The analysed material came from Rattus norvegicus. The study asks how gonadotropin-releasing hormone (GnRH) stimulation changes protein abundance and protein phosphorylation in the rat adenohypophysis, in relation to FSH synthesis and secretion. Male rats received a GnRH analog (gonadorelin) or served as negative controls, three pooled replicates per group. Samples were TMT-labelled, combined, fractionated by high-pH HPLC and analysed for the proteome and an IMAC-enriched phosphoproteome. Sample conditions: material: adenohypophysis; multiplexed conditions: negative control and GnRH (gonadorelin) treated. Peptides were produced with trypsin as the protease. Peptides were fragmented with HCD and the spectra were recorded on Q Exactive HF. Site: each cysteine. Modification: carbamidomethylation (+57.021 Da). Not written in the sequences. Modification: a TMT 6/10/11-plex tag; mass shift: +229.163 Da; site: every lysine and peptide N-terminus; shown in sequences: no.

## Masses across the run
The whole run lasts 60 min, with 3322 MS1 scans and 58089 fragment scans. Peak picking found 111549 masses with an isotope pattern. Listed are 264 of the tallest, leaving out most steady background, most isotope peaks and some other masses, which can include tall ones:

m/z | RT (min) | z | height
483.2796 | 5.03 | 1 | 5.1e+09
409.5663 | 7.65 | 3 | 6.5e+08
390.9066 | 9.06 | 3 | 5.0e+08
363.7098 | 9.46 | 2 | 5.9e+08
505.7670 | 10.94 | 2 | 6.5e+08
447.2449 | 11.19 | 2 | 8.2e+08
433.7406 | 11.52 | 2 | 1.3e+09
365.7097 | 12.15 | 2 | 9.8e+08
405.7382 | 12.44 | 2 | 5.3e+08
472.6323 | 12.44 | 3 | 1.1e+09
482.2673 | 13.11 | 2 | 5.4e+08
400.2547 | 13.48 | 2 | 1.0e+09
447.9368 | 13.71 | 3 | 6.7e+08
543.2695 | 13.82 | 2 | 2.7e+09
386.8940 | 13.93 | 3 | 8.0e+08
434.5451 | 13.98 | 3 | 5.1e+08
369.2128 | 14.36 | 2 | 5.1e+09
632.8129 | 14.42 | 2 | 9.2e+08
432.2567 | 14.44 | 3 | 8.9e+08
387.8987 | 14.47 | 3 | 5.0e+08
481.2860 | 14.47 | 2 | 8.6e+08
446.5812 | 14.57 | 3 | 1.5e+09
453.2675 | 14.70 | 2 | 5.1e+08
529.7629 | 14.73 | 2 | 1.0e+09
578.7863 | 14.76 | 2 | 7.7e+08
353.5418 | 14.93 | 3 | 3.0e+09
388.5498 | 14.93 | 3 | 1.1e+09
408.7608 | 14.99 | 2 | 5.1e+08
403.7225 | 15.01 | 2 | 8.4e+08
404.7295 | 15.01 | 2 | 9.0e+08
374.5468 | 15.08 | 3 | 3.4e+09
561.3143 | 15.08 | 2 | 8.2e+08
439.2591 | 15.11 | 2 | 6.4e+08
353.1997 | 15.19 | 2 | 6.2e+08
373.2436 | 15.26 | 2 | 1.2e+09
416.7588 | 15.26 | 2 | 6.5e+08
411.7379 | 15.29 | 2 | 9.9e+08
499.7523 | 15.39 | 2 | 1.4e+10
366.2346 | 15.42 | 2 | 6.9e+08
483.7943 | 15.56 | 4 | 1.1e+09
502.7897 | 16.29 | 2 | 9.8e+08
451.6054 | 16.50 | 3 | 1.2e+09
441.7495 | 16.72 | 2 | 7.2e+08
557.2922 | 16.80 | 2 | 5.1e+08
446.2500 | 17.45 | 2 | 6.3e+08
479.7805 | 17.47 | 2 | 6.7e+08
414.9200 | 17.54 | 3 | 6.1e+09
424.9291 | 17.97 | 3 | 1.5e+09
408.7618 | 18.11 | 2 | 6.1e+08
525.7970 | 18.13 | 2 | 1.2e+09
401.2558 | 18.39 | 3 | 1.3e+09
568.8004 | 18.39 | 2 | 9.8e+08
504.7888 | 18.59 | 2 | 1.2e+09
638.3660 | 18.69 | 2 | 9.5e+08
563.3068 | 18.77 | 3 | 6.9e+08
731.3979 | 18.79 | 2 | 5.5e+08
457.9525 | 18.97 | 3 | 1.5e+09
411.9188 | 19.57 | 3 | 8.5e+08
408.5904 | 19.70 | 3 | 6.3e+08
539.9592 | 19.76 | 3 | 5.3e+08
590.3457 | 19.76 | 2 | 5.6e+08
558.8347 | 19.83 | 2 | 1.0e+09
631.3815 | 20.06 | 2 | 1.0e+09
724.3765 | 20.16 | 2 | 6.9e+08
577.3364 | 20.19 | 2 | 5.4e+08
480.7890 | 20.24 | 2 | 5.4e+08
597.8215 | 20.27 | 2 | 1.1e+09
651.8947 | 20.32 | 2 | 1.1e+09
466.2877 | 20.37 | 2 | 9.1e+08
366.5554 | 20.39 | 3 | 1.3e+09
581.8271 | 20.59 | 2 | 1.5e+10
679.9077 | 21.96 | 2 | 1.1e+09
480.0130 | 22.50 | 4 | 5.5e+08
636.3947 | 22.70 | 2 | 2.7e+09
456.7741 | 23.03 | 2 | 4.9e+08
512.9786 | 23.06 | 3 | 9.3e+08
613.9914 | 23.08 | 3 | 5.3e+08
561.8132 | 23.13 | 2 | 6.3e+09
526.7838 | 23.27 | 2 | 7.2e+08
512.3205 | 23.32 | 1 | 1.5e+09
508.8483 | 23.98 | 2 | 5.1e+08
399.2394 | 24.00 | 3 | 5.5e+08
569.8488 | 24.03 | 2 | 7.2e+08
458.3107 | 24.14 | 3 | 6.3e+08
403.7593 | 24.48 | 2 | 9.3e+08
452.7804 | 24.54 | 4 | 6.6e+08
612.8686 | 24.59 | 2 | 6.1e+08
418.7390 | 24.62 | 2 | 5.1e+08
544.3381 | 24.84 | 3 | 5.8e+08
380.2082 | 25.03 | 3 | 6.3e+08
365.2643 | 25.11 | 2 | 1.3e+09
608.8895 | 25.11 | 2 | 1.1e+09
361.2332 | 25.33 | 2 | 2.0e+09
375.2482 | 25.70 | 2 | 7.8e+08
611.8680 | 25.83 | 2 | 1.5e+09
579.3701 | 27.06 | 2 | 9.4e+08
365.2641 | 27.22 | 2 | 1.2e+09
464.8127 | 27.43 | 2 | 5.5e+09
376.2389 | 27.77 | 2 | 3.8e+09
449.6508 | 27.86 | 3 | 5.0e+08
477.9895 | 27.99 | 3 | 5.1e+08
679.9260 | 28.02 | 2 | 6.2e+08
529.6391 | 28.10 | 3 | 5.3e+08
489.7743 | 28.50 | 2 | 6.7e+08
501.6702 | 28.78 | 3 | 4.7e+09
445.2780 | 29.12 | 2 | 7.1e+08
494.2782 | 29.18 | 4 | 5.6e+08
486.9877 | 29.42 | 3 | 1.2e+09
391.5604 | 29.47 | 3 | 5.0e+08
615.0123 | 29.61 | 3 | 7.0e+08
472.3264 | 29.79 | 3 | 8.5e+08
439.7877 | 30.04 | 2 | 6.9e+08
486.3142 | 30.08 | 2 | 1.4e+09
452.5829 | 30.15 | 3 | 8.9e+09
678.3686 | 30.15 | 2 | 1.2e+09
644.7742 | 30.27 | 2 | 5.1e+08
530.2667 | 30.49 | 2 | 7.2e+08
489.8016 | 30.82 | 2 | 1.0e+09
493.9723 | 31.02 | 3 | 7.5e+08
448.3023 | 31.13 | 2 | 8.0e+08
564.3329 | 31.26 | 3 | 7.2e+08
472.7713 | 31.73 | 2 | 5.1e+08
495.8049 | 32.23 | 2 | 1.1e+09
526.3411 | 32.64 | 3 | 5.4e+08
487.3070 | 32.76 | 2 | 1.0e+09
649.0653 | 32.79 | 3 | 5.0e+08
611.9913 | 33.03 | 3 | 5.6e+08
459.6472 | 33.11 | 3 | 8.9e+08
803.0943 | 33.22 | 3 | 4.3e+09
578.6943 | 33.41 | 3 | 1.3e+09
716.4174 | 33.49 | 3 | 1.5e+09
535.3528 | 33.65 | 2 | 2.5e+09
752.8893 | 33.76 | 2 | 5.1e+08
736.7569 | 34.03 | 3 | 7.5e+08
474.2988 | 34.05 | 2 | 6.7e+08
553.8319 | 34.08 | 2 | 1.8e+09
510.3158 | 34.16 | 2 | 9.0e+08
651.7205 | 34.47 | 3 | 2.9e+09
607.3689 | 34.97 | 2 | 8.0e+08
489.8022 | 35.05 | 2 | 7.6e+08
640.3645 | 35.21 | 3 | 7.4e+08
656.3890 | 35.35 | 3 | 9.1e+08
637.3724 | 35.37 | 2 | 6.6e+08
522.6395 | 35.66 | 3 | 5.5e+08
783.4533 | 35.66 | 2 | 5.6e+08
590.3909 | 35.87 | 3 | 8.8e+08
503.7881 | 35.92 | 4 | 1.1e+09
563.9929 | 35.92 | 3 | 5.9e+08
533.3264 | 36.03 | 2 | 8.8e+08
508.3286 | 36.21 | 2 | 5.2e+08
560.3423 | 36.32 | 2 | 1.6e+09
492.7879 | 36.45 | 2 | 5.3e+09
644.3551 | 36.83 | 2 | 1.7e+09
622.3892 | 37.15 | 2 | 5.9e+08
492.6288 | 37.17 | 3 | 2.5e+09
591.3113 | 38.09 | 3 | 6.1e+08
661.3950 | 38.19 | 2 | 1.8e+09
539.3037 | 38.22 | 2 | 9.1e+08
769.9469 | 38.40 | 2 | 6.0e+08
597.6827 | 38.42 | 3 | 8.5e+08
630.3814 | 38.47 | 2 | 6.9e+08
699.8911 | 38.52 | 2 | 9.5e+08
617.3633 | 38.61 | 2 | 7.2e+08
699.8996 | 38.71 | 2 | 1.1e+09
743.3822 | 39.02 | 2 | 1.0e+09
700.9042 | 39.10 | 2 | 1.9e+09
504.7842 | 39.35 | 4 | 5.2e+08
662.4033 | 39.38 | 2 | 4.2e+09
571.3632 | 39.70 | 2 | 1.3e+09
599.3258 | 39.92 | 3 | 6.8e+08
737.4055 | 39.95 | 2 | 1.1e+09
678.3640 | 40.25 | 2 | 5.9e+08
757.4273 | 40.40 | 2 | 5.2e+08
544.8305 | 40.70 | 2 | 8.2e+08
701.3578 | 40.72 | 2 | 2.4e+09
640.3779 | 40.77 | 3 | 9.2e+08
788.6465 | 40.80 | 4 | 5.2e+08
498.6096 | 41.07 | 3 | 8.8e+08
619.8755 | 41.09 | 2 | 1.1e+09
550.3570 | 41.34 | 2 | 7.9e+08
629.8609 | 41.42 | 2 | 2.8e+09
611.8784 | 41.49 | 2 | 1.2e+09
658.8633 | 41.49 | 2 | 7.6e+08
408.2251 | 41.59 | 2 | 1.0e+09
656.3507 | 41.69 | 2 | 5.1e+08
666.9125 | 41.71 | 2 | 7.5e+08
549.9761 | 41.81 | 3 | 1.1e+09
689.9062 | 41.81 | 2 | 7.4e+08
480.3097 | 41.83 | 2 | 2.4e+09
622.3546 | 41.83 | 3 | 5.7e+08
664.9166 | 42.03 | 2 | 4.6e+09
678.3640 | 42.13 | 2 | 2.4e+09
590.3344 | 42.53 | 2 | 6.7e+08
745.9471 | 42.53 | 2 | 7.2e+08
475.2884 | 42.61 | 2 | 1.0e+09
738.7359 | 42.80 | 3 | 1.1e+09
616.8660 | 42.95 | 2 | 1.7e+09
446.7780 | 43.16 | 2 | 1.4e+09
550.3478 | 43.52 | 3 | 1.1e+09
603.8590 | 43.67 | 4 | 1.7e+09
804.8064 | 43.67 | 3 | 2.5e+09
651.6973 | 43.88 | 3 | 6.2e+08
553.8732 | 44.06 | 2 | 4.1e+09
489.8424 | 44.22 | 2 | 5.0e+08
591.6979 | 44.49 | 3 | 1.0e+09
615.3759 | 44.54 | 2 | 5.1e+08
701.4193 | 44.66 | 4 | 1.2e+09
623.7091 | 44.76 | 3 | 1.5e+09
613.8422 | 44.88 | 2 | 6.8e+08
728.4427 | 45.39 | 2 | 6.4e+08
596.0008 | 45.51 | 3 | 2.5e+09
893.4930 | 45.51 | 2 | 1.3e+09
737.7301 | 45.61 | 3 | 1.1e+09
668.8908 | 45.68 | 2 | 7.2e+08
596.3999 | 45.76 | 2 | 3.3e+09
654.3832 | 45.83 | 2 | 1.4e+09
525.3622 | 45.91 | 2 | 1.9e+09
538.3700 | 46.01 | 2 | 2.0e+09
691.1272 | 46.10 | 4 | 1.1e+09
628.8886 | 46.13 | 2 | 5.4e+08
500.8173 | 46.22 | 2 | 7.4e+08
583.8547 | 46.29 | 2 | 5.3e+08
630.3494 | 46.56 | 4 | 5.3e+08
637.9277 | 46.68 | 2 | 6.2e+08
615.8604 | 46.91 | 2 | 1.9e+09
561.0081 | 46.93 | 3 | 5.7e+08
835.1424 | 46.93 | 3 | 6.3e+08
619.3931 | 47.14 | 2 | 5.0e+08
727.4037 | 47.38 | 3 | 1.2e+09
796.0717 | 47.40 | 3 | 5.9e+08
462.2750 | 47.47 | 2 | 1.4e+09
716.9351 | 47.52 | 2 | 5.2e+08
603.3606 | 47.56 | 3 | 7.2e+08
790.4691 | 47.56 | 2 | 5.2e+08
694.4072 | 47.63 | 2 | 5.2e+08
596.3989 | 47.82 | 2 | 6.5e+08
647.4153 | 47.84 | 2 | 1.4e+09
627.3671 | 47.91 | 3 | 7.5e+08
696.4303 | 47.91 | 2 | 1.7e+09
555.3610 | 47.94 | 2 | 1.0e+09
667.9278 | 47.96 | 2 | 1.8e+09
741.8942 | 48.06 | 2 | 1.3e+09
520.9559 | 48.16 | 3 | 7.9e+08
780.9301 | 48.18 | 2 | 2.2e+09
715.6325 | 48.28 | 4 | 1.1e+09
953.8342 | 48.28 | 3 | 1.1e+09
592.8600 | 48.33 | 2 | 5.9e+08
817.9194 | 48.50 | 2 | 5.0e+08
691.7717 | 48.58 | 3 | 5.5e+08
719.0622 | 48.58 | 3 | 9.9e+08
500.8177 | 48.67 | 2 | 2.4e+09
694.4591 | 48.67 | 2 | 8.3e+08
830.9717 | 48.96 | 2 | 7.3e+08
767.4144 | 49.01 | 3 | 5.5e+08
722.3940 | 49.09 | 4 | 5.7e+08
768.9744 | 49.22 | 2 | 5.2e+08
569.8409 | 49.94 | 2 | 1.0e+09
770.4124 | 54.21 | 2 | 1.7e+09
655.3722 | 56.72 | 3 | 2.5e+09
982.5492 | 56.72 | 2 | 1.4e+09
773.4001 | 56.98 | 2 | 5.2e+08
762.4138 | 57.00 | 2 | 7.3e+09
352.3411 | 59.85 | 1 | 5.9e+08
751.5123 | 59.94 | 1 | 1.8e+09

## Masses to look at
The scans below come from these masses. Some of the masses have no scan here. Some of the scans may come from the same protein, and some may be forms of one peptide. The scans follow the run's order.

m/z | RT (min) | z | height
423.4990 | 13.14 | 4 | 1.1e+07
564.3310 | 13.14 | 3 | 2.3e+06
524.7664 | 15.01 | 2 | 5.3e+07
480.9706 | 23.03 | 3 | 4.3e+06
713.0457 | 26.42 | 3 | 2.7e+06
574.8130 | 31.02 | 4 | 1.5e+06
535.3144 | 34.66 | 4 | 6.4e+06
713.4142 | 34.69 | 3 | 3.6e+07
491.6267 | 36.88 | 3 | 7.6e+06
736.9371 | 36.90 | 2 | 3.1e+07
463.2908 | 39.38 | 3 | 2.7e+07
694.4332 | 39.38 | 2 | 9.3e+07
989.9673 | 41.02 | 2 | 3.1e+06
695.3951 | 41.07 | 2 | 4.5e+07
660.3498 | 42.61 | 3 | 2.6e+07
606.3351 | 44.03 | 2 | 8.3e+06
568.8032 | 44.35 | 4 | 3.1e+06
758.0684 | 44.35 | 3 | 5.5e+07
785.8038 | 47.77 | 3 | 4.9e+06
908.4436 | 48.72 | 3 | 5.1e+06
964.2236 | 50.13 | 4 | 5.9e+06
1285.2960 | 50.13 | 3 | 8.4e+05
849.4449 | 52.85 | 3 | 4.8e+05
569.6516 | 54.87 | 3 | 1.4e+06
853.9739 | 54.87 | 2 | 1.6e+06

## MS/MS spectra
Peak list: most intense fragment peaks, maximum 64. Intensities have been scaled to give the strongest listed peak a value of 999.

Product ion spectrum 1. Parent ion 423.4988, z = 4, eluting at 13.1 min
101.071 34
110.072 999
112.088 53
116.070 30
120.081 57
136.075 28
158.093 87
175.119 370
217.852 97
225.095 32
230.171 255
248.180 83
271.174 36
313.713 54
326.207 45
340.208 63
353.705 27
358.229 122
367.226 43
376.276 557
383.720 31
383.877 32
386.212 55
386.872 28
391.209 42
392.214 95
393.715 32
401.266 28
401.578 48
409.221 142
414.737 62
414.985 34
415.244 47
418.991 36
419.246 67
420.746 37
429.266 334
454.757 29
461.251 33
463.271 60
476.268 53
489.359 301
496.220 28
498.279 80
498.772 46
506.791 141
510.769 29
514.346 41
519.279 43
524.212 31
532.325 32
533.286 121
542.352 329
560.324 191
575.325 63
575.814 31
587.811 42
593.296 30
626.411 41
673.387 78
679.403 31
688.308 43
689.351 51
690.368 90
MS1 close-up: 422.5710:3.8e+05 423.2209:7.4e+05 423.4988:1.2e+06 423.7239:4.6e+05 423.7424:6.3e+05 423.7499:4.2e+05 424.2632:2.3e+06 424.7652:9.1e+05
Proposed peptides:
  QALHSGQNHLK (0.99)
Source protein: Delta-1-pyrroline-5-carboxylate synthase (Aldh18a1, A0A8I6AAN3)
Fragment assignments: 376.276 -> y1; 489.359 -> y2; 626.411 -> y3; 313.713 -> y3^2+; 463.271 -> y6^2+; 506.791 -> y7^2+; 575.325 -> y8^2+; 383.877 -> y8^3+; 358.229 -> b1; 429.266 -> b2; 542.352 -> b3; 679.403 -> b4; 340.208 -> b4^2+; 383.720 -> b5^2+; 476.268 -> b7^2+; 533.286 -> b8^2+; 454.757 -> y6-17^2+; 498.279 -> y7-17^2+; 593.296 -> b9-17^2+; 401.266 -> a2; 514.346 -> a3; 418.991 -> prec-18^4+; 419.246 -> prec-17^4+; 409.221 -> internal-ALHS; 101.071 -> immonium Q; 110.072 -> immonium H; 230.171 -> cleaved tag

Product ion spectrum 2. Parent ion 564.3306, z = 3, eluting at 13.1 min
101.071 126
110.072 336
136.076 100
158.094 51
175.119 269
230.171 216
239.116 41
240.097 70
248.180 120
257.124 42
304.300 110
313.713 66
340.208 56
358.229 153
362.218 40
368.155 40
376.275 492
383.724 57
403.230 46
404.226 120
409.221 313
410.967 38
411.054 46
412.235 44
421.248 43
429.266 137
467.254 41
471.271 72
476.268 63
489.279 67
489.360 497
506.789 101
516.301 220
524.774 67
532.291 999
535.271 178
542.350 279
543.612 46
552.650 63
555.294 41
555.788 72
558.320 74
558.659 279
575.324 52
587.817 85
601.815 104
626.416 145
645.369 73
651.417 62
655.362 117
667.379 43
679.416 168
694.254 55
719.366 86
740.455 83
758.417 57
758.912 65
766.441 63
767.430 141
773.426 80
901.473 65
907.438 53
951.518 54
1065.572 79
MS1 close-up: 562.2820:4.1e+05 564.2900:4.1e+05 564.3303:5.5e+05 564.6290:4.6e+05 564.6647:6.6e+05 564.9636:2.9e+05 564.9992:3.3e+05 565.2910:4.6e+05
Same neutral mass as scan 1, in a different charge state and at about the same time. The peaks in common include that scan's b5^2+, b7^2+, y1, y2, y3, y3^2+, y7^2+ and y8^2+.
Proposed peptides:
  QALHSGQNHLK (0.99)
Source protein: Delta-1-pyrroline-5-carboxylate synthase (Aldh18a1, A0A8I6AAN3)
Fragment assignments: 376.275 -> y1; 489.360 -> y2; 626.416 -> y3; 313.713 -> y3^2+; 740.455 -> y4; 506.789 -> y7^2+; 575.324 -> y8^2+; 667.379 -> y10^2+; 358.229 -> b1; 429.266 -> b2; 542.350 -> b3; 340.208 -> b4^2+; 766.441 -> b5; 383.724 -> b5^2+; 412.235 -> b6^2+; 951.518 -> b7; 476.268 -> b7^2+; 1065.572 -> b8; 601.815 -> b9^2+; 362.218 -> y4-17^2+; 403.230 -> b6-18^2+; 467.254 -> b7-18^2+; 524.774 -> b8-17^2+; 558.659 -> prec-17^3+; 409.221 -> internal-ALHS; 101.071 -> immonium Q; 110.072 -> immonium H; 230.171 -> cleaved tag

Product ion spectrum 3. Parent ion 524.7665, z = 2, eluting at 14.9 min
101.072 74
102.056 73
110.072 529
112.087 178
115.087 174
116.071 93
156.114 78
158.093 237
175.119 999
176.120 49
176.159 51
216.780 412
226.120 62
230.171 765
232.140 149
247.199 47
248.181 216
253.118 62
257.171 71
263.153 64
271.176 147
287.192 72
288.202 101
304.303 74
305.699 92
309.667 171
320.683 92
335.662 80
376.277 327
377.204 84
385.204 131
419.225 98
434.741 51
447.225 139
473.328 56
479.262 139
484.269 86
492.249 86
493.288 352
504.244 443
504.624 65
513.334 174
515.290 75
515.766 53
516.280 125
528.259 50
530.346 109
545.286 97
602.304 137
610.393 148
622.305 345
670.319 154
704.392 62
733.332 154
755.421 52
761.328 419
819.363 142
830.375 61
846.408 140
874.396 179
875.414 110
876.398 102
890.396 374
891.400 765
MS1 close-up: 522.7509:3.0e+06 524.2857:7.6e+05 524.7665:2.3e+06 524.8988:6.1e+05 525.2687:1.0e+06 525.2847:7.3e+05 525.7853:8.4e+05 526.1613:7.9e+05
Proposed peptides:
  GCGPCLR (0.98)
Source protein: Thioredoxin-like protein 1 (Txnl1, Q920J4)
Fragment assignments: 175.119 -> y1; 288.202 -> y2; 545.286 -> y4; 602.304 -> y5; 287.192 -> b1; 447.225 -> b2; 504.244 -> b3; 761.328 -> b5; 158.093 -> y1-17; 271.176 -> y2-17; 528.259 -> y4-17; 419.225 -> a2; 733.332 -> a5; 515.766 -> prec-18^2+; 112.087 -> immonium R-17; 230.171 -> cleaved tag

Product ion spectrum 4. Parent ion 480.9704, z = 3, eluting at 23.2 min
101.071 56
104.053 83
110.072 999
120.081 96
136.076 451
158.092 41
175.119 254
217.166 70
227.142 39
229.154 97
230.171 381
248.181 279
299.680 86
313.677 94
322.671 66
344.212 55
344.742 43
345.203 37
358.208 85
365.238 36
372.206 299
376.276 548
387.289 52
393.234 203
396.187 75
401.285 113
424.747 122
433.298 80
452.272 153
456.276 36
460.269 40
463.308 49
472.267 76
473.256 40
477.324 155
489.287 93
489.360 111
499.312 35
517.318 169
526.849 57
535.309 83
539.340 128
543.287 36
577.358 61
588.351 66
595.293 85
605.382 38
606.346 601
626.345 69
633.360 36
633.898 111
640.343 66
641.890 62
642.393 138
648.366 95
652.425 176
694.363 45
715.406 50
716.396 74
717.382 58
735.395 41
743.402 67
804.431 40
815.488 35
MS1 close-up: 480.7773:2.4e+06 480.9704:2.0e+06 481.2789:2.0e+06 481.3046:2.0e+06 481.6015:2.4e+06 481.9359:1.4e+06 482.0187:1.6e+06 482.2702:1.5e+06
Proposed peptides:
  TKLPPGVDR (0.90)
Source protein: Dematin actin binding protein (Dmtn, A0A8I6AT61)
Fragment assignments: 175.119 -> y1; 543.287 -> y5; 640.343 -> y6; 344.742 -> b2^2+; 401.285 -> b3^2+; 526.849 -> b6^2+; 633.898 -> b8^2+; 158.092 -> y1-17; 230.171 -> cleaved tag

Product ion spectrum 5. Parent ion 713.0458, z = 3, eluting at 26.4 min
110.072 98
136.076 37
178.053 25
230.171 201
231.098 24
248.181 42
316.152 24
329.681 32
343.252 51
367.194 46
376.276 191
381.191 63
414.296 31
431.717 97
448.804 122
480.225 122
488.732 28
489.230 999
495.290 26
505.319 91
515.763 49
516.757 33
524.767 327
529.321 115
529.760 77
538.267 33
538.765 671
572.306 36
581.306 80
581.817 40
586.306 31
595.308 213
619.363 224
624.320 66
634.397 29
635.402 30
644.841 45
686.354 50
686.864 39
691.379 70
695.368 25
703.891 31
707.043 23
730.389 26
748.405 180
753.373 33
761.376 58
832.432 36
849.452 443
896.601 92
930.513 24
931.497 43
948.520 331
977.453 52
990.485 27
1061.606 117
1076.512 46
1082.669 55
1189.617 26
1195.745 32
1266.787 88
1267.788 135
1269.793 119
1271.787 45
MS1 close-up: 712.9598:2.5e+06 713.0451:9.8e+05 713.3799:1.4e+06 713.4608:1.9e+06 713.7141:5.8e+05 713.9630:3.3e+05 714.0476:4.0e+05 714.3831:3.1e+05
Proposed peptides:
  YGSSHTDVIVTENEK (0.99)
Source protein: Delta-1-pyrroline-5-carboxylate synthase (Aldh18a1, A0A8I6AAN3)
Fragment assignments: 376.276 -> y1; 505.319 -> y2; 619.363 -> y3; 748.405 -> y4; 849.452 -> y5; 948.520 -> y6; 1061.606 -> y7; 624.320 -> b4; 761.376 -> b5; 381.191 -> b5^2+; 431.717 -> b6^2+; 977.453 -> b7; 489.230 -> b7^2+; 1076.512 -> b8; 538.765 -> b8^2+; 1189.617 -> b9; 595.308 -> b9^2+; 644.841 -> b10^2+; 695.368 -> b11^2+; 730.389 -> y4-18; 832.432 -> y5-17; 930.513 -> y6-18; 931.497 -> y6-17; 480.225 -> b7-18^2+; 529.760 -> b8-18^2+; 586.306 -> b9-18^2+; 686.354 -> b11-18^2+; 707.043 -> prec-18^3+; 231.098 -> internal-TE; 316.152 -> internal-TDV; 110.072 -> immonium H; 136.076 -> immonium Y; 230.171 -> cleaved tag

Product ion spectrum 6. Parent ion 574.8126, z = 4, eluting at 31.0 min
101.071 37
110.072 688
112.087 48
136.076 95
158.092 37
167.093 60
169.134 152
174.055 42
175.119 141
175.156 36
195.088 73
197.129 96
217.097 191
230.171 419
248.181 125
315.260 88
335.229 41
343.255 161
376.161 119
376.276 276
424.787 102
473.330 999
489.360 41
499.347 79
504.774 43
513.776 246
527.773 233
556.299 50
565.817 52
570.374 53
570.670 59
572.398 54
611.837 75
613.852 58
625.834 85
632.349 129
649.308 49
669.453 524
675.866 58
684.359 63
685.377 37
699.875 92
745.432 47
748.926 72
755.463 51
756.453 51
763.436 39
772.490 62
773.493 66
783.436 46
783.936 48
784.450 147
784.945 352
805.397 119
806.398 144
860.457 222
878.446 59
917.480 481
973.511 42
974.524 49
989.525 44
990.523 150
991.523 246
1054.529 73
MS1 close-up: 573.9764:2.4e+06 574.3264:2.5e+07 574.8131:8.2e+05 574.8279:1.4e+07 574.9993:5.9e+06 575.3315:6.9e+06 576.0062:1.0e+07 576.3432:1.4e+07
Proposed peptides: unassigned
Some peaks fit a peptide that may have been co-isolated: ISSDLDGHPVPK (3+), giving 376.276 -> y1; 473.330 -> y2; 572.398 -> y3; 632.349 -> b4; 669.453 -> y4; 745.432 -> b5; 860.457 -> b6; 917.480 -> b7

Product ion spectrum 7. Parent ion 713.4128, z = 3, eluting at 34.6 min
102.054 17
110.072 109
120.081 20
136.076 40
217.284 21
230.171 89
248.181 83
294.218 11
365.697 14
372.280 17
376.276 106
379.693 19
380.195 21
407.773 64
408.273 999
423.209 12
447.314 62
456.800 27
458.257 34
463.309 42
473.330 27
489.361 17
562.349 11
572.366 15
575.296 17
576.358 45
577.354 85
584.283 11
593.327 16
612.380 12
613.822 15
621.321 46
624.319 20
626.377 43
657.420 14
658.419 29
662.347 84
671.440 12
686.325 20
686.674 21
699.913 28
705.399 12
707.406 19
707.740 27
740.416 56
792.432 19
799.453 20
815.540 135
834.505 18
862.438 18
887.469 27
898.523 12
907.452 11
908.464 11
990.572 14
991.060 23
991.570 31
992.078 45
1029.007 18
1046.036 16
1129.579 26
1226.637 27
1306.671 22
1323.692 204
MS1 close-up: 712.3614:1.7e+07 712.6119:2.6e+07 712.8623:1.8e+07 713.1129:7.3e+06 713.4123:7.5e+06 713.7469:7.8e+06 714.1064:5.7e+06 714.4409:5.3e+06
Proposed peptides:
  KLDPPGGQFYNSK (0.99)
Source protein: CD2 antigen cytoplasmic tail-binding protein 2 (Cd2bp2, F7FJA7)
Fragment assignments: 376.276 -> y1; 463.309 -> y2; 577.354 -> y3; 740.416 -> y4; 1129.579 -> y8; 1226.637 -> y9; 613.822 -> y9^2+; 1323.692 -> y10; 662.347 -> y10^2+; 294.218 -> b1^2+; 815.540 -> b3; 408.273 -> b3^2+; 456.800 -> b4^2+; 562.349 -> b7^2+; 626.377 -> b8^2+; 699.913 -> b9^2+; 1306.671 -> y10-17; 707.406 -> prec-18^3+; 707.740 -> prec-17^3+; 584.283 -> internal-PPGGQF; 120.081 -> immonium F; 136.076 -> immonium Y; 230.171 -> cleaved tag

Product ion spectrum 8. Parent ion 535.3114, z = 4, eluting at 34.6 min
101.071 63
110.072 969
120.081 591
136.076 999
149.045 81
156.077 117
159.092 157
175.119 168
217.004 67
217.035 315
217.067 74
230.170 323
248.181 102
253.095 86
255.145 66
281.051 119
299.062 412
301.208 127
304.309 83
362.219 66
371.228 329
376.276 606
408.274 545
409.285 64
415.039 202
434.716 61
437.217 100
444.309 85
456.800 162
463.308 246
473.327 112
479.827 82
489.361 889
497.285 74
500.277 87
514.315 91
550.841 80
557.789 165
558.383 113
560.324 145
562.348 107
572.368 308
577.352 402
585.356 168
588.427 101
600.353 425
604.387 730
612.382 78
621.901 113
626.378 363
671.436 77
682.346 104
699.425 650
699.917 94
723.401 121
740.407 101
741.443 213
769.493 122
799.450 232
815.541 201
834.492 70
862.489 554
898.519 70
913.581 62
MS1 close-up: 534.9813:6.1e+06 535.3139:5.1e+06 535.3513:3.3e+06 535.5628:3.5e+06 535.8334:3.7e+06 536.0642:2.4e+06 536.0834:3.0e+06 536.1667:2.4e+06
The same neutral mass as scan 7, at another charge and at about the same time. Recurring here: that scan's b3^2+, b4^2+, b7^2+, b8^2+, b9^2+, y1, y2 and y3.
Proposed peptides:
  KLDPPGGQFYNSK (0.99)
Source protein: CD2 antigen cytoplasmic tail-binding protein 2 (Cd2bp2, F7FJA7)
Fragment assignments: 376.276 -> y1; 463.308 -> y2; 577.352 -> y3; 815.541 -> b3; 408.274 -> b3^2+; 456.800 -> b4^2+; 562.348 -> b7^2+; 626.378 -> b8^2+; 699.917 -> b9^2+; 560.324 -> y3-17; 437.217 -> internal-PPGGQ; 101.071 -> immonium Q; 120.081 -> immonium F; 136.076 -> immonium Y; 230.170 -> cleaved tag

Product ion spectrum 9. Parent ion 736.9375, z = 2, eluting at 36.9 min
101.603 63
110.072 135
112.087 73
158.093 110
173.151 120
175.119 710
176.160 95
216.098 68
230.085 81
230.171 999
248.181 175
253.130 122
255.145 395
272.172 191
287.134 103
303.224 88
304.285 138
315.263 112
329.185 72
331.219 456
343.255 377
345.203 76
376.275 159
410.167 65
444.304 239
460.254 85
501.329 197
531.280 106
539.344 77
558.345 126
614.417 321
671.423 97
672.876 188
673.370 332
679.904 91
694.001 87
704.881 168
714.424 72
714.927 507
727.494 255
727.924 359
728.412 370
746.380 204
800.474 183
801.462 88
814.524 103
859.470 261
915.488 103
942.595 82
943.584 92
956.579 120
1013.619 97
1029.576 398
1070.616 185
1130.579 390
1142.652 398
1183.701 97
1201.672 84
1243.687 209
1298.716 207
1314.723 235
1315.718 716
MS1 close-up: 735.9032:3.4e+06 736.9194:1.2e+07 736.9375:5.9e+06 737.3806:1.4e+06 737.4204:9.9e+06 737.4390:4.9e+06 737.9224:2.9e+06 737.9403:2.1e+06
Proposed peptides:
  TLGIISQASTPR (0.99)
Source protein: Dematin actin binding protein (Dmtn, A0A8I6AT61)
Fragment assignments: 175.119 -> y1; 272.172 -> y2; 460.254 -> y4; 531.280 -> y5; 746.380 -> y7; 859.470 -> y8; 1029.576 -> y10; 1142.652 -> y11; 331.219 -> b1; 444.304 -> b2; 501.329 -> b3; 614.417 -> b4; 727.494 -> b5; 814.524 -> b6; 942.595 -> b7; 1013.619 -> b8; 158.093 -> y1-17; 255.145 -> y2-17; 1183.701 -> b10-18; 303.224 -> a1; 727.924 -> prec-18^2+; 728.412 -> prec-17^2+; 216.098 -> internal-SQ; 287.134 -> internal-SQA; 329.185 -> internal-ISQ; 112.087 -> immonium R-17; 230.171 -> cleaved tag
Probable co-eluting peptide: LSQLEGVNVER (2+), giving 558.345 -> b3; 673.370 -> y6; 800.474 -> b5; 915.488 -> y8; 1130.579 -> y10; 1298.716 -> b10

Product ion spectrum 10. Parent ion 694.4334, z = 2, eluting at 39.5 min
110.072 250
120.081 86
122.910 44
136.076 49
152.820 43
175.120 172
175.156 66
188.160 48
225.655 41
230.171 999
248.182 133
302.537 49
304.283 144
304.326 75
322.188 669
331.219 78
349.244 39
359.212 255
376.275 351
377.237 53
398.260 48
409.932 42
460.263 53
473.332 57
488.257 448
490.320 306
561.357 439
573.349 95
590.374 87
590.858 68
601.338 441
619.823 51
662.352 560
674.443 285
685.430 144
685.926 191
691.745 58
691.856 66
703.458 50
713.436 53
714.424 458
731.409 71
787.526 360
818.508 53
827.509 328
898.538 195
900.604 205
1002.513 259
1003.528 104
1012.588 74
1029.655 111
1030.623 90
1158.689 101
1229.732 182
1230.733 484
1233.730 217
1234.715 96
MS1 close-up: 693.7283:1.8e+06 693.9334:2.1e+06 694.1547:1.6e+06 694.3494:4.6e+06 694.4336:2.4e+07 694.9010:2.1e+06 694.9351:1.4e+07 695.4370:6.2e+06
Proposed peptides:
  EEILLANK (0.99)
Source protein: Delta-1-pyrroline-5-carboxylate synthase (Aldh18a1, A0A8I6AAN3)
Fragment assignments: 376.275 -> y1; 490.320 -> y2; 561.357 -> y3; 674.443 -> y4; 787.526 -> y5; 900.604 -> y6; 1029.655 -> y7; 359.212 -> b1; 488.257 -> b2; 601.338 -> b3; 714.424 -> b4; 827.509 -> b5; 898.538 -> b6; 1012.588 -> b7; 331.219 -> a1; 460.263 -> a2; 573.349 -> a3; 685.430 -> prec-18^2+; 685.926 -> prec-17^2+; 230.171 -> cleaved tag

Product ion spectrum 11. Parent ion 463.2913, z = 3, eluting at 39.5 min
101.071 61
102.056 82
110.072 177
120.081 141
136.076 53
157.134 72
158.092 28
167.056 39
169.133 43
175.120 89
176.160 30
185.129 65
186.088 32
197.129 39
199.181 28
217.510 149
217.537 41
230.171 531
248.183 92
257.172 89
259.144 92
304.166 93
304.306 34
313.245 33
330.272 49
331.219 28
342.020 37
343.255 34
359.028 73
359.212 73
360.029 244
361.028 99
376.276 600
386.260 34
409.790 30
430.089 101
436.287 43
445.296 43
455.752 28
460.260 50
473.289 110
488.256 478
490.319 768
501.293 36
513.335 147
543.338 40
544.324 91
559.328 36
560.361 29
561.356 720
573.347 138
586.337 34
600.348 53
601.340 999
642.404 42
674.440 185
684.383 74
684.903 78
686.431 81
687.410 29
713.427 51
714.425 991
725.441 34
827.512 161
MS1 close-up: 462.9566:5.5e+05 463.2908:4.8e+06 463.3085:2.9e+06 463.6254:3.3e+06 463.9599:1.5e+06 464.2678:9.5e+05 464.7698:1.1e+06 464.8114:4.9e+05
The same neutral mass as scan 10, at another charge and at about the same time. Recurring here: scan 10's b2, b3, b4, b5, y1, y2, y3 and y4.
Proposed peptides:
  EEILLANK (0.99)
Source protein: Delta-1-pyrroline-5-carboxylate synthase (Aldh18a1, A0A8I6AAN3)
Fragment assignments: 376.276 -> y1; 490.319 -> y2; 561.356 -> y3; 674.440 -> y4; 359.212 -> b1; 488.256 -> b2; 601.340 -> b3; 714.425 -> b4; 827.512 -> b5; 473.289 -> y2-17; 331.219 -> a1; 460.260 -> a2; 573.347 -> a3; 686.431 -> a4; 157.134 -> internal-LA-28; 158.092 -> internal-AN-28; 185.129 -> internal-LA; 186.088 -> internal-AN; 102.056 -> immonium E; 230.171 -> cleaved tag

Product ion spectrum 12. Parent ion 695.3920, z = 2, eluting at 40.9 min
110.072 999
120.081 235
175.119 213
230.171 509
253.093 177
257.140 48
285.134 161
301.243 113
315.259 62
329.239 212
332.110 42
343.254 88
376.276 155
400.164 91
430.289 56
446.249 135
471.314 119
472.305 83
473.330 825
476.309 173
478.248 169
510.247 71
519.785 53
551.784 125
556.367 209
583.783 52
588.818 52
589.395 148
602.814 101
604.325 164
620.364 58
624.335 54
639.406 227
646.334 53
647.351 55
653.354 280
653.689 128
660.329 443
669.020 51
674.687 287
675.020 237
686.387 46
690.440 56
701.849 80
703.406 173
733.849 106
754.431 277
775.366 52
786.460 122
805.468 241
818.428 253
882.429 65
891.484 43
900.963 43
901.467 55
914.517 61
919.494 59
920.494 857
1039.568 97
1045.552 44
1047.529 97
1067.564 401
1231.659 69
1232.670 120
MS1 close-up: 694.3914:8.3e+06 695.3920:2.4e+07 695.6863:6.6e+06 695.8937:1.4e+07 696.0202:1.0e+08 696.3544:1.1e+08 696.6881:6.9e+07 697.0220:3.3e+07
Proposed peptides:
  LSGLADQMVAR (0.90)
Source protein: CD2 antigen cytoplasmic tail-binding protein 2 (Cd2bp2, F7FJA7)
Fragment assignments: 175.119 -> y1; 604.325 -> y5; 1047.529 -> y10; 343.254 -> b1; 430.289 -> b2; 786.460 -> b6; 914.517 -> b7; 1045.552 -> b8; 315.259 -> a1; 686.387 -> prec-18^2+; 230.171 -> cleaved tag

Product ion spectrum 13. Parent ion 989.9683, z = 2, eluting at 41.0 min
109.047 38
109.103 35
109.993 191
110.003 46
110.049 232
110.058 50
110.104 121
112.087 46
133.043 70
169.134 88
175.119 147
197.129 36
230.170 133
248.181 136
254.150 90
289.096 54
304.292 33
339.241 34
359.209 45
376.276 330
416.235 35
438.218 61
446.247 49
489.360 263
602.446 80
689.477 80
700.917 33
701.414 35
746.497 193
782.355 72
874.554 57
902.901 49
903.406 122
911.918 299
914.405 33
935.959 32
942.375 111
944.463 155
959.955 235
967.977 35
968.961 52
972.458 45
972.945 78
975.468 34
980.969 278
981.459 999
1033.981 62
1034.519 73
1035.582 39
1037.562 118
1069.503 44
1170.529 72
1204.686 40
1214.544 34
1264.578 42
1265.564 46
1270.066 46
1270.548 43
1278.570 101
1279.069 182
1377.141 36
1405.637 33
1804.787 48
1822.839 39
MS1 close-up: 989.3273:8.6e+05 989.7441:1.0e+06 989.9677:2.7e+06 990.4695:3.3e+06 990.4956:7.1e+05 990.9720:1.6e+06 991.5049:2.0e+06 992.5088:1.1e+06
Proposed peptides: no confident match

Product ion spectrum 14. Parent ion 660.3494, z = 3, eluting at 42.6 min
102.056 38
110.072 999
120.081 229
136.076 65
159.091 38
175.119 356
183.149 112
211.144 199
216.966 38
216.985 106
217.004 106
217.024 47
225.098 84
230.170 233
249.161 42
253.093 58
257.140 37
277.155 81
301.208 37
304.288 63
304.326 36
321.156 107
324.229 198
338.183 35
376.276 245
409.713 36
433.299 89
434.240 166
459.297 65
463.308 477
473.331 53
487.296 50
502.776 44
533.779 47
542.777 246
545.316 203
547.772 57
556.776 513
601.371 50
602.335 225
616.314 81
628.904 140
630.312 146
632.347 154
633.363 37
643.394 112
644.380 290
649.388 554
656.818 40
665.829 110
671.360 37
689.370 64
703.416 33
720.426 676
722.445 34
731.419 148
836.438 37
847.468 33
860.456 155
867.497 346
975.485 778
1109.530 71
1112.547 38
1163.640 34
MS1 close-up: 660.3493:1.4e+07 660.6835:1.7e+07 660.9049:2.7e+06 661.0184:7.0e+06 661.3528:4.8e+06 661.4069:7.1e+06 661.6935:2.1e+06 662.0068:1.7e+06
Proposed peptides:
  SIDSVEDHFAWSK (0.99)
Source protein: Peroxiredoxin-6 (Prdx6, O35244)
Fragment assignments: 376.276 -> y1; 463.308 -> y2; 649.388 -> y3; 720.426 -> y4; 867.497 -> y5; 502.776 -> y6^2+; 545.316 -> b3; 632.347 -> b4; 731.419 -> b5; 860.456 -> b6; 975.485 -> b7; 1112.547 -> b8; 556.776 -> b8^2+; 630.312 -> b9^2+; 665.829 -> b10^2+; 547.772 -> b8-18^2+; 656.818 -> b10-18^2+; 703.416 -> a5; 225.098 -> internal-DH-28; 253.093 -> internal-DH; 102.056 -> immonium E; 110.072 -> immonium H; 120.081 -> immonium F; 159.091 -> immonium W; 230.170 -> cleaved tag

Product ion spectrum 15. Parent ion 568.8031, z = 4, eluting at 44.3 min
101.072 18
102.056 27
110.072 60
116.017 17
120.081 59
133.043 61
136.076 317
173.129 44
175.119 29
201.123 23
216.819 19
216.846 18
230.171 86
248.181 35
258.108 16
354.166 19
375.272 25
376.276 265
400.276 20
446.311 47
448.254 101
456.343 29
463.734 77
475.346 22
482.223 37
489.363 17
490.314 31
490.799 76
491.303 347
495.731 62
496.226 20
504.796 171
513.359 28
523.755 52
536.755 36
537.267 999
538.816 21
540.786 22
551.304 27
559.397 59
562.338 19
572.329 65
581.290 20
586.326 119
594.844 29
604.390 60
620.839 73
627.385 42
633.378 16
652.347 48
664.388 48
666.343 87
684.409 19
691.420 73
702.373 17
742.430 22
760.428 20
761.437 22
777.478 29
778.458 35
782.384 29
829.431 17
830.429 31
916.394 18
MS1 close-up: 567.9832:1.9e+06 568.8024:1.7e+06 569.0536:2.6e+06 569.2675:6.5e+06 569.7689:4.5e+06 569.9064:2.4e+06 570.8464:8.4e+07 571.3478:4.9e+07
Proposed peptides:
  FIHGPNLYCYSSIDK (0.99)
Source protein: Hemopexin (Hpx, P20059)
Fragment assignments: 376.276 -> y1; 491.303 -> y2; 604.390 -> y3; 691.420 -> y4; 778.458 -> y5; 627.385 -> b3; 684.409 -> b4; 448.254 -> b6^2+; 504.796 -> b7^2+; 586.326 -> b8^2+; 666.343 -> b9^2+; 782.384 -> b11-18^2+; 173.129 -> internal-SI-28; 201.123 -> internal-SI; 110.072 -> immonium H; 120.081 -> immonium F; 133.043 -> immonium C(cam); 136.076 -> immonium Y; 230.171 -> cleaved tag

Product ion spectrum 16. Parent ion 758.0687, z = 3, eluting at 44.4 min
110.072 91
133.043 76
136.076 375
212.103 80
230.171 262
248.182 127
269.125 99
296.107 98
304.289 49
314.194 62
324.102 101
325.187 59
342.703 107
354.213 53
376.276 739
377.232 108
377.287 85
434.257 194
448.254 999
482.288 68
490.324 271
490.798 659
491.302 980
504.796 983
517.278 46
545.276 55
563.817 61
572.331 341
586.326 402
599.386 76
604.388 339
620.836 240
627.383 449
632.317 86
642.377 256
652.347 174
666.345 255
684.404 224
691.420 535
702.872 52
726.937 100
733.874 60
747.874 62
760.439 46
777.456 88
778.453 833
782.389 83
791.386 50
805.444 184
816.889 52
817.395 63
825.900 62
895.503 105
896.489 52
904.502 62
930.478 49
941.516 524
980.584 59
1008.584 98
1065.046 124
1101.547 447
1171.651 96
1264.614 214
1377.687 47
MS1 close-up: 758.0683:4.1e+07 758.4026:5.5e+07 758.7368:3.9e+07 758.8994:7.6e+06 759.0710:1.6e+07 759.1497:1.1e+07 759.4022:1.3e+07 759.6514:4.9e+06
The same neutral mass as scan 15, at another charge and at about the same time. Recurring here: that scan's b7^2+, b8^2+, b9^2+, y1, y2, y3, y4 and y5.
Proposed peptides:
  FIHGPNLYCYSSIDK (0.99)
Source protein: Hemopexin (Hpx, P20059)
Fragment assignments: 376.276 -> y1; 491.302 -> y2; 604.388 -> y3; 691.420 -> y4; 778.453 -> y5; 941.516 -> y6; 1101.547 -> y7; 1264.614 -> y8; 1377.687 -> y9; 490.324 -> b2; 627.383 -> b3; 314.194 -> b3^2+; 684.404 -> b4; 342.703 -> b4^2+; 895.503 -> b6; 448.254 -> b6^2+; 1008.584 -> b7; 504.796 -> b7^2+; 1171.651 -> b8; 586.326 -> b8^2+; 666.345 -> b9^2+; 747.874 -> b10^2+; 791.386 -> b11^2+; 760.439 -> y5-18; 782.389 -> b11-18^2+; 825.900 -> b12-18^2+; 599.386 -> a3; 980.584 -> a7; 212.103 -> internal-PN; 269.125 -> internal-GPN; 296.107 -> internal-YC-28; 324.102 -> internal-YC; 325.187 -> internal-PNL; 110.072 -> immonium H; 133.043 -> immonium C(cam); 136.076 -> immonium Y; 230.171 -> cleaved tag

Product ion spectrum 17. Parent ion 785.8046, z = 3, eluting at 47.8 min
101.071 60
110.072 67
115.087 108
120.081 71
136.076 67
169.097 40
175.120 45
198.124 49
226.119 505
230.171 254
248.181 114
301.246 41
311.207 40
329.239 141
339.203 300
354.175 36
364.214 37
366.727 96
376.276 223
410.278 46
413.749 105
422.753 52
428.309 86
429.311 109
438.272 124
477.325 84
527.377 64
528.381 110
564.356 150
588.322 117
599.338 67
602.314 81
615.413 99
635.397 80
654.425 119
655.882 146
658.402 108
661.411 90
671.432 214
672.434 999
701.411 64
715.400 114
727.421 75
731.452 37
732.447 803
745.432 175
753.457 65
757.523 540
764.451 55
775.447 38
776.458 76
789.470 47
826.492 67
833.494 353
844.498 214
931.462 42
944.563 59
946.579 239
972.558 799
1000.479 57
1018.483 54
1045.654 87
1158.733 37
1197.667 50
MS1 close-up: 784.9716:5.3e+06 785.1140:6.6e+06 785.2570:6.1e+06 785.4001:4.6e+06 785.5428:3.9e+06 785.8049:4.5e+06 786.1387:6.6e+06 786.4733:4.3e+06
Proposed peptides:
  VSLESVQPQLVITPASTK (0.99)
Source protein: Marker of proliferation Ki-67 (Mki67, D4A0Y6)
Fragment assignments: 376.276 -> y1; 477.325 -> y2; 564.356 -> y3; 635.397 -> y4; 732.447 -> y5; 366.727 -> y5^2+; 833.494 -> y6; 946.579 -> y7; 1045.654 -> y8; 1158.733 -> y9; 329.239 -> b1; 658.402 -> b4; 745.432 -> b5; 844.498 -> b6; 972.558 -> b7; 1197.667 -> b9; 727.421 -> b5-18; 826.492 -> b6-18; 301.246 -> a1; 944.563 -> a7; 169.097 -> internal-PA; 198.124 -> internal-QP-28; 226.119 -> internal-QP; 339.203 -> internal-PQL; 354.175 -> internal-QPQ; 438.272 -> internal-PQLV; 101.071 -> immonium Q; 230.171 -> cleaved tag

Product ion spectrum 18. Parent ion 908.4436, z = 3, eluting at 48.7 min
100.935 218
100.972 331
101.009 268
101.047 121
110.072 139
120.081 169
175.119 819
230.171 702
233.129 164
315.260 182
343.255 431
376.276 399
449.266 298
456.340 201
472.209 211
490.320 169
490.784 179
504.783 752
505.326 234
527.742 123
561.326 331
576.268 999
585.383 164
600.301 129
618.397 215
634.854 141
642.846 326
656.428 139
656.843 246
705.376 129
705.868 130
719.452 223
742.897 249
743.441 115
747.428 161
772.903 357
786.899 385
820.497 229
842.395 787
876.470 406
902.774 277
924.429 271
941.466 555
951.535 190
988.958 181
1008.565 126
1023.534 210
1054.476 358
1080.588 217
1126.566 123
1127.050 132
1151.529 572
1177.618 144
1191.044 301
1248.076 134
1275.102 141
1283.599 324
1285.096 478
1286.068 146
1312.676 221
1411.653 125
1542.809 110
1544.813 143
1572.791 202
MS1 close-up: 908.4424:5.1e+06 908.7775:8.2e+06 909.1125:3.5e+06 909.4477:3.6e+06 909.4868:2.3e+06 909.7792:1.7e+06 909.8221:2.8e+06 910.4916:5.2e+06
Proposed peptides: unknown

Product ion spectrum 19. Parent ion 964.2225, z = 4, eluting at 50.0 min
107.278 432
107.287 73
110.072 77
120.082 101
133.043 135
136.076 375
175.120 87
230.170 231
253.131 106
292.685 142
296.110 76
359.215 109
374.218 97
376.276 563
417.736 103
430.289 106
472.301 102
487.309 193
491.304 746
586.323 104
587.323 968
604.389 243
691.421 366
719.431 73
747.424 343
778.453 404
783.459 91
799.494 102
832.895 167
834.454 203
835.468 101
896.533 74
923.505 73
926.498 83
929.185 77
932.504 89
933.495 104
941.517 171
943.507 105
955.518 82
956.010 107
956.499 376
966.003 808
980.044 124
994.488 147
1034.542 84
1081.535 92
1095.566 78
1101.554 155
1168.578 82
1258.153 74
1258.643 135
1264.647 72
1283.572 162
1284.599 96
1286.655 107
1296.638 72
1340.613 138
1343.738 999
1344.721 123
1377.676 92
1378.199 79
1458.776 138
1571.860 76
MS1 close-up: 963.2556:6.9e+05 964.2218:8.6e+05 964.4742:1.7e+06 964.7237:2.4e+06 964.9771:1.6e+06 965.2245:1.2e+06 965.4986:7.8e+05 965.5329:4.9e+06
Compared with scan 16, this peptide measures about 1581.68 Da heavier. Shared peaks include scan 16's y1, y2, y3, y4, y5, y6, y7 and y9.
Proposed peptides:
  SLGPYSCSSN[Deamidated]GPNLFFIHGPNLYCYSSIDK (0.95)
Source protein: Hemopexin (Hpx, P20059)
Fragment assignments: 376.276 -> y1; 491.304 -> y2; 604.389 -> y3; 691.421 -> y4; 778.453 -> y5; 941.517 -> y6; 1101.554 -> y7; 1377.676 -> y9; 1095.566 -> y16^2+; 430.289 -> b2; 487.309 -> b3; 747.424 -> b5; 834.454 -> b6; 994.488 -> b7; 1081.535 -> b8; 1283.572 -> b10; 1340.613 -> b11; 923.505 -> y6-18; 1378.199 -> y22-18^2+; 719.431 -> a5; 110.072 -> immonium H; 120.082 -> immonium F; 133.043 -> immonium C(cam); 136.076 -> immonium Y; 230.170 -> cleaved tag

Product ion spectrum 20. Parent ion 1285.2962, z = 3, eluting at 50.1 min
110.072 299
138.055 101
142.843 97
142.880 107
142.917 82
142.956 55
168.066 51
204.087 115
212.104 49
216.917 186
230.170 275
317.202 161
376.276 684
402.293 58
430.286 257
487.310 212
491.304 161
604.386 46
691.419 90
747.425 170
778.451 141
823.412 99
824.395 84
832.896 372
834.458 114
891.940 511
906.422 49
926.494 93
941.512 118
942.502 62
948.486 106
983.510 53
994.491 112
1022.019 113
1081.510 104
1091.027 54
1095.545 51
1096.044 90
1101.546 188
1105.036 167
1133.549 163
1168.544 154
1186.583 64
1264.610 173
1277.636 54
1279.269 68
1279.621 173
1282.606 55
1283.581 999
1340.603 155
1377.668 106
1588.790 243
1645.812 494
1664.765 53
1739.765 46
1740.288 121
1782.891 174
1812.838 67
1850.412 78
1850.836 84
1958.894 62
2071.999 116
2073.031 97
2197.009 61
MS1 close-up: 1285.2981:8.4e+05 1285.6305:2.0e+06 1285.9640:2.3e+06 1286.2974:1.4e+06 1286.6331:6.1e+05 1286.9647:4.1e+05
Same neutral mass as scan 19, in a different charge state and at about the same time. Recurring here: that scan's y1, y2, y3, y4, y5, y6, y7 and y16^2+.
Proposed peptides:
  SLGPYSCSSN[Deamidated]GPNLFFIHGPNLYCYSSIDK (0.98)
Source protein: Hemopexin (Hpx, P20059)
Fragment assignments: 376.276 -> y1; 491.304 -> y2; 604.386 -> y3; 691.419 -> y4; 778.451 -> y5; 941.512 -> y6; 1101.546 -> y7; 1264.610 -> y8; 1588.790 -> y11; 1645.812 -> y12; 823.412 -> y12^2+; 1782.891 -> y13; 891.940 -> y13^2+; 948.486 -> y14^2+; 1022.019 -> y15^2+; 1095.545 -> y16^2+; 317.202 -> b1; 430.286 -> b2; 487.310 -> b3; 747.425 -> b5; 834.458 -> b6; 994.491 -> b7; 1081.510 -> b8; 1168.544 -> b9; 1283.581 -> b10; 1340.603 -> b11; 1664.765 -> b14; 1958.894 -> b16; 2071.999 -> b17; 1105.036 -> b18^2+; 1133.549 -> b19^2+; 1277.636 -> y20-17^2+; 402.293 -> a2; 1279.621 -> prec-17^3+; 212.104 -> internal-PN; 110.072 -> immonium H; 230.170 -> cleaved tag; 1096.044 -> y16^2+ isotope

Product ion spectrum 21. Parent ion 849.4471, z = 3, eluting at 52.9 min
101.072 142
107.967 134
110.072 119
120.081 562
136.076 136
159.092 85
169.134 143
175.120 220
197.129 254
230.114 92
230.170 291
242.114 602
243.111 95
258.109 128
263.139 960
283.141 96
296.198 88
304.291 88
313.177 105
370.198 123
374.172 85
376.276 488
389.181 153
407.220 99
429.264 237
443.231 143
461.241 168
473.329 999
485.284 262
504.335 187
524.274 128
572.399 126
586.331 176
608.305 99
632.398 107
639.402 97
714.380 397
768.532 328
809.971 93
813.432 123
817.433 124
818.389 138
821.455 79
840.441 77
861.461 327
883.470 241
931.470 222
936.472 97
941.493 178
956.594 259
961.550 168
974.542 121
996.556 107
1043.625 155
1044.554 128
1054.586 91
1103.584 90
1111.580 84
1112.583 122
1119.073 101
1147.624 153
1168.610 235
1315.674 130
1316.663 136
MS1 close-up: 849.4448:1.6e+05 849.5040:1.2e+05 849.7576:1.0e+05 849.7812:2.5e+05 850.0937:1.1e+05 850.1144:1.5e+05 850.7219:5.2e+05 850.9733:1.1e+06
Proposed peptides:
  AQPLEDLDGFQELFQTPAAAR (0.99)
Source protein: Marker of proliferation Ki-67 (Mki67, D4A0Y6)
Fragment assignments: 175.120 -> y1; 485.284 -> y5; 586.331 -> y6; 714.380 -> y7; 861.461 -> y8; 974.542 -> y9; 1103.584 -> y10; 429.264 -> b2; 639.402 -> b4; 883.470 -> b6; 996.556 -> b7; 1111.580 -> b8; 1168.610 -> b9; 1315.674 -> b10; 101.072 -> immonium Q; 120.081 -> immonium F; 230.170 -> cleaved tag

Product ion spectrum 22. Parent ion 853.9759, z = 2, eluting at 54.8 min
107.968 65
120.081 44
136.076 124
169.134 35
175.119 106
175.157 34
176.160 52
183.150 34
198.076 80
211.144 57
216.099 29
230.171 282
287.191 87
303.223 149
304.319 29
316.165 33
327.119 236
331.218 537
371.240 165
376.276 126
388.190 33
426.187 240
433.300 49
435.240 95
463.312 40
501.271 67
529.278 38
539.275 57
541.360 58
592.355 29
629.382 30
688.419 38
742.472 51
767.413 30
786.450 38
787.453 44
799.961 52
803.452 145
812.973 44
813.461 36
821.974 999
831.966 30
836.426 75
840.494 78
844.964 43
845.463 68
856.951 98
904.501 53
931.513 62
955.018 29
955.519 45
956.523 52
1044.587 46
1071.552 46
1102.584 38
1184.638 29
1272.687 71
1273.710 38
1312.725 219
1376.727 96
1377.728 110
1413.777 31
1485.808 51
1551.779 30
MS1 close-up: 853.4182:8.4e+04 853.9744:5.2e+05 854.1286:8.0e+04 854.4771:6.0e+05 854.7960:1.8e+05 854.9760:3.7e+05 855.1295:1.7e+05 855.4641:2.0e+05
Proposed peptides:
  TPLFDQIIDM[Oxidation]LR (0.99)
Source protein: Delta-1-pyrroline-5-carboxylate synthase (Aldh18a1, A0A8I6AAN3)
Fragment assignments: 175.119 -> y1; 435.240 -> y3; 904.501 -> y7; 1376.727 -> y11; 331.218 -> b1; 541.360 -> b3; 688.419 -> b4; 803.452 -> b5; 931.513 -> b6; 1044.587 -> b7; 1272.687 -> b9; 371.240 -> y3-64; 840.494 -> y7-64; 955.519 -> y8-64; 1102.584 -> y9-64; 1312.725 -> y11-64; 303.223 -> a1; 821.974 -> prec-64^2+; 844.964 -> prec-18^2+; 845.463 -> prec-17^2+; 120.081 -> immonium F; 230.171 -> cleaved tag; 956.523 -> y8-64 isotope; 1377.728 -> y11 isotope

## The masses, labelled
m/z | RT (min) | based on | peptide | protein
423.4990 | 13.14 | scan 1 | QALHSGQNHLK | Aldh18a1
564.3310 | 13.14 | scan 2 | QALHSGQNHLK | Aldh18a1
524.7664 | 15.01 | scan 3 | GCGPCLR | Txnl1
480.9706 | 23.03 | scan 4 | TKLPPGVDR | Dmtn
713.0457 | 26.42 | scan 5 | YGSSHTDVIVTENEK | Aldh18a1
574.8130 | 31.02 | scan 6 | unknown | -
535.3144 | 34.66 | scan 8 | KLDPPGGQFYNSK | Cd2bp2
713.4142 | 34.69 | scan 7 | KLDPPGGQFYNSK | Cd2bp2
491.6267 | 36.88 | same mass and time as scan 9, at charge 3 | TLGIISQASTPR | Dmtn
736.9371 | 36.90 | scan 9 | TLGIISQASTPR | Dmtn
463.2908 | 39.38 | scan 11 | EEILLANK | Aldh18a1
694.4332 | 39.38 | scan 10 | EEILLANK | Aldh18a1
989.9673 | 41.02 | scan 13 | unknown | -
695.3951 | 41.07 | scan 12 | LSGLADQMVAR | Cd2bp2
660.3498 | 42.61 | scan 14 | SIDSVEDHFAWSK | Prdx6
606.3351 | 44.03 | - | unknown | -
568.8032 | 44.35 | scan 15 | FIHGPNLYCYSSIDK | Hpx
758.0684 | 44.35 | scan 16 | FIHGPNLYCYSSIDK | Hpx
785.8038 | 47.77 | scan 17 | VSLESVQPQLVITPASTK | Mki67
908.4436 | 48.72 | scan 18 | unknown | -
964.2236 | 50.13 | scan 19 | SLGPYSCSSN[Deamidated]GPNLFFIHGPNLYCYSSIDK | Hpx
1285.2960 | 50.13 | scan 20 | SLGPYSCSSN[Deamidated]GPNLFFIHGPNLYCYSSIDK | Hpx
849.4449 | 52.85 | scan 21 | AQPLEDLDGFQELFQTPAAAR | Mki67
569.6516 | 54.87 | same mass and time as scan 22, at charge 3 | TPLFDQIIDM[Oxidation]LR | Aldh18a1
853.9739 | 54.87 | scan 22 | TPLFDQIIDM[Oxidation]LR | Aldh18a1

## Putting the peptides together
- Scans 1, 2, 5, 10, 11 and 22: 4 peptides of Delta-1-pyrroline-5-carboxylate synthase (Aldh18a1, A0A8I6AAN3). These scans cover residues 139-149, 401-408, 627-638 and 691-705 of its 795 residues.
- Scans 4 and 9: 2 peptides of Dematin actin binding protein (Dmtn, A0A8I6AT61). These scans cover residues 105-116 and 356-364 of its 405 residues.
- Scans 7, 8 and 12: 2 peptides of CD2 antigen cytoplasmic tail-binding protein 2 (Cd2bp2, F7FJA7). These scans cover residues 201-211 and 320-332 of its 340 residues.
- Scans 15, 16, 19 and 20: 2 peptides of Hemopexin (Hpx, P20059). These scans cover residues 410-439 of its 460 residues.
- Scans 17 and 21: 2 peptides of Marker of proliferation Ki-67 (Mki67, D4A0Y6). These scans cover residues 1086-1106 and 1238-1255 of its 3121 residues.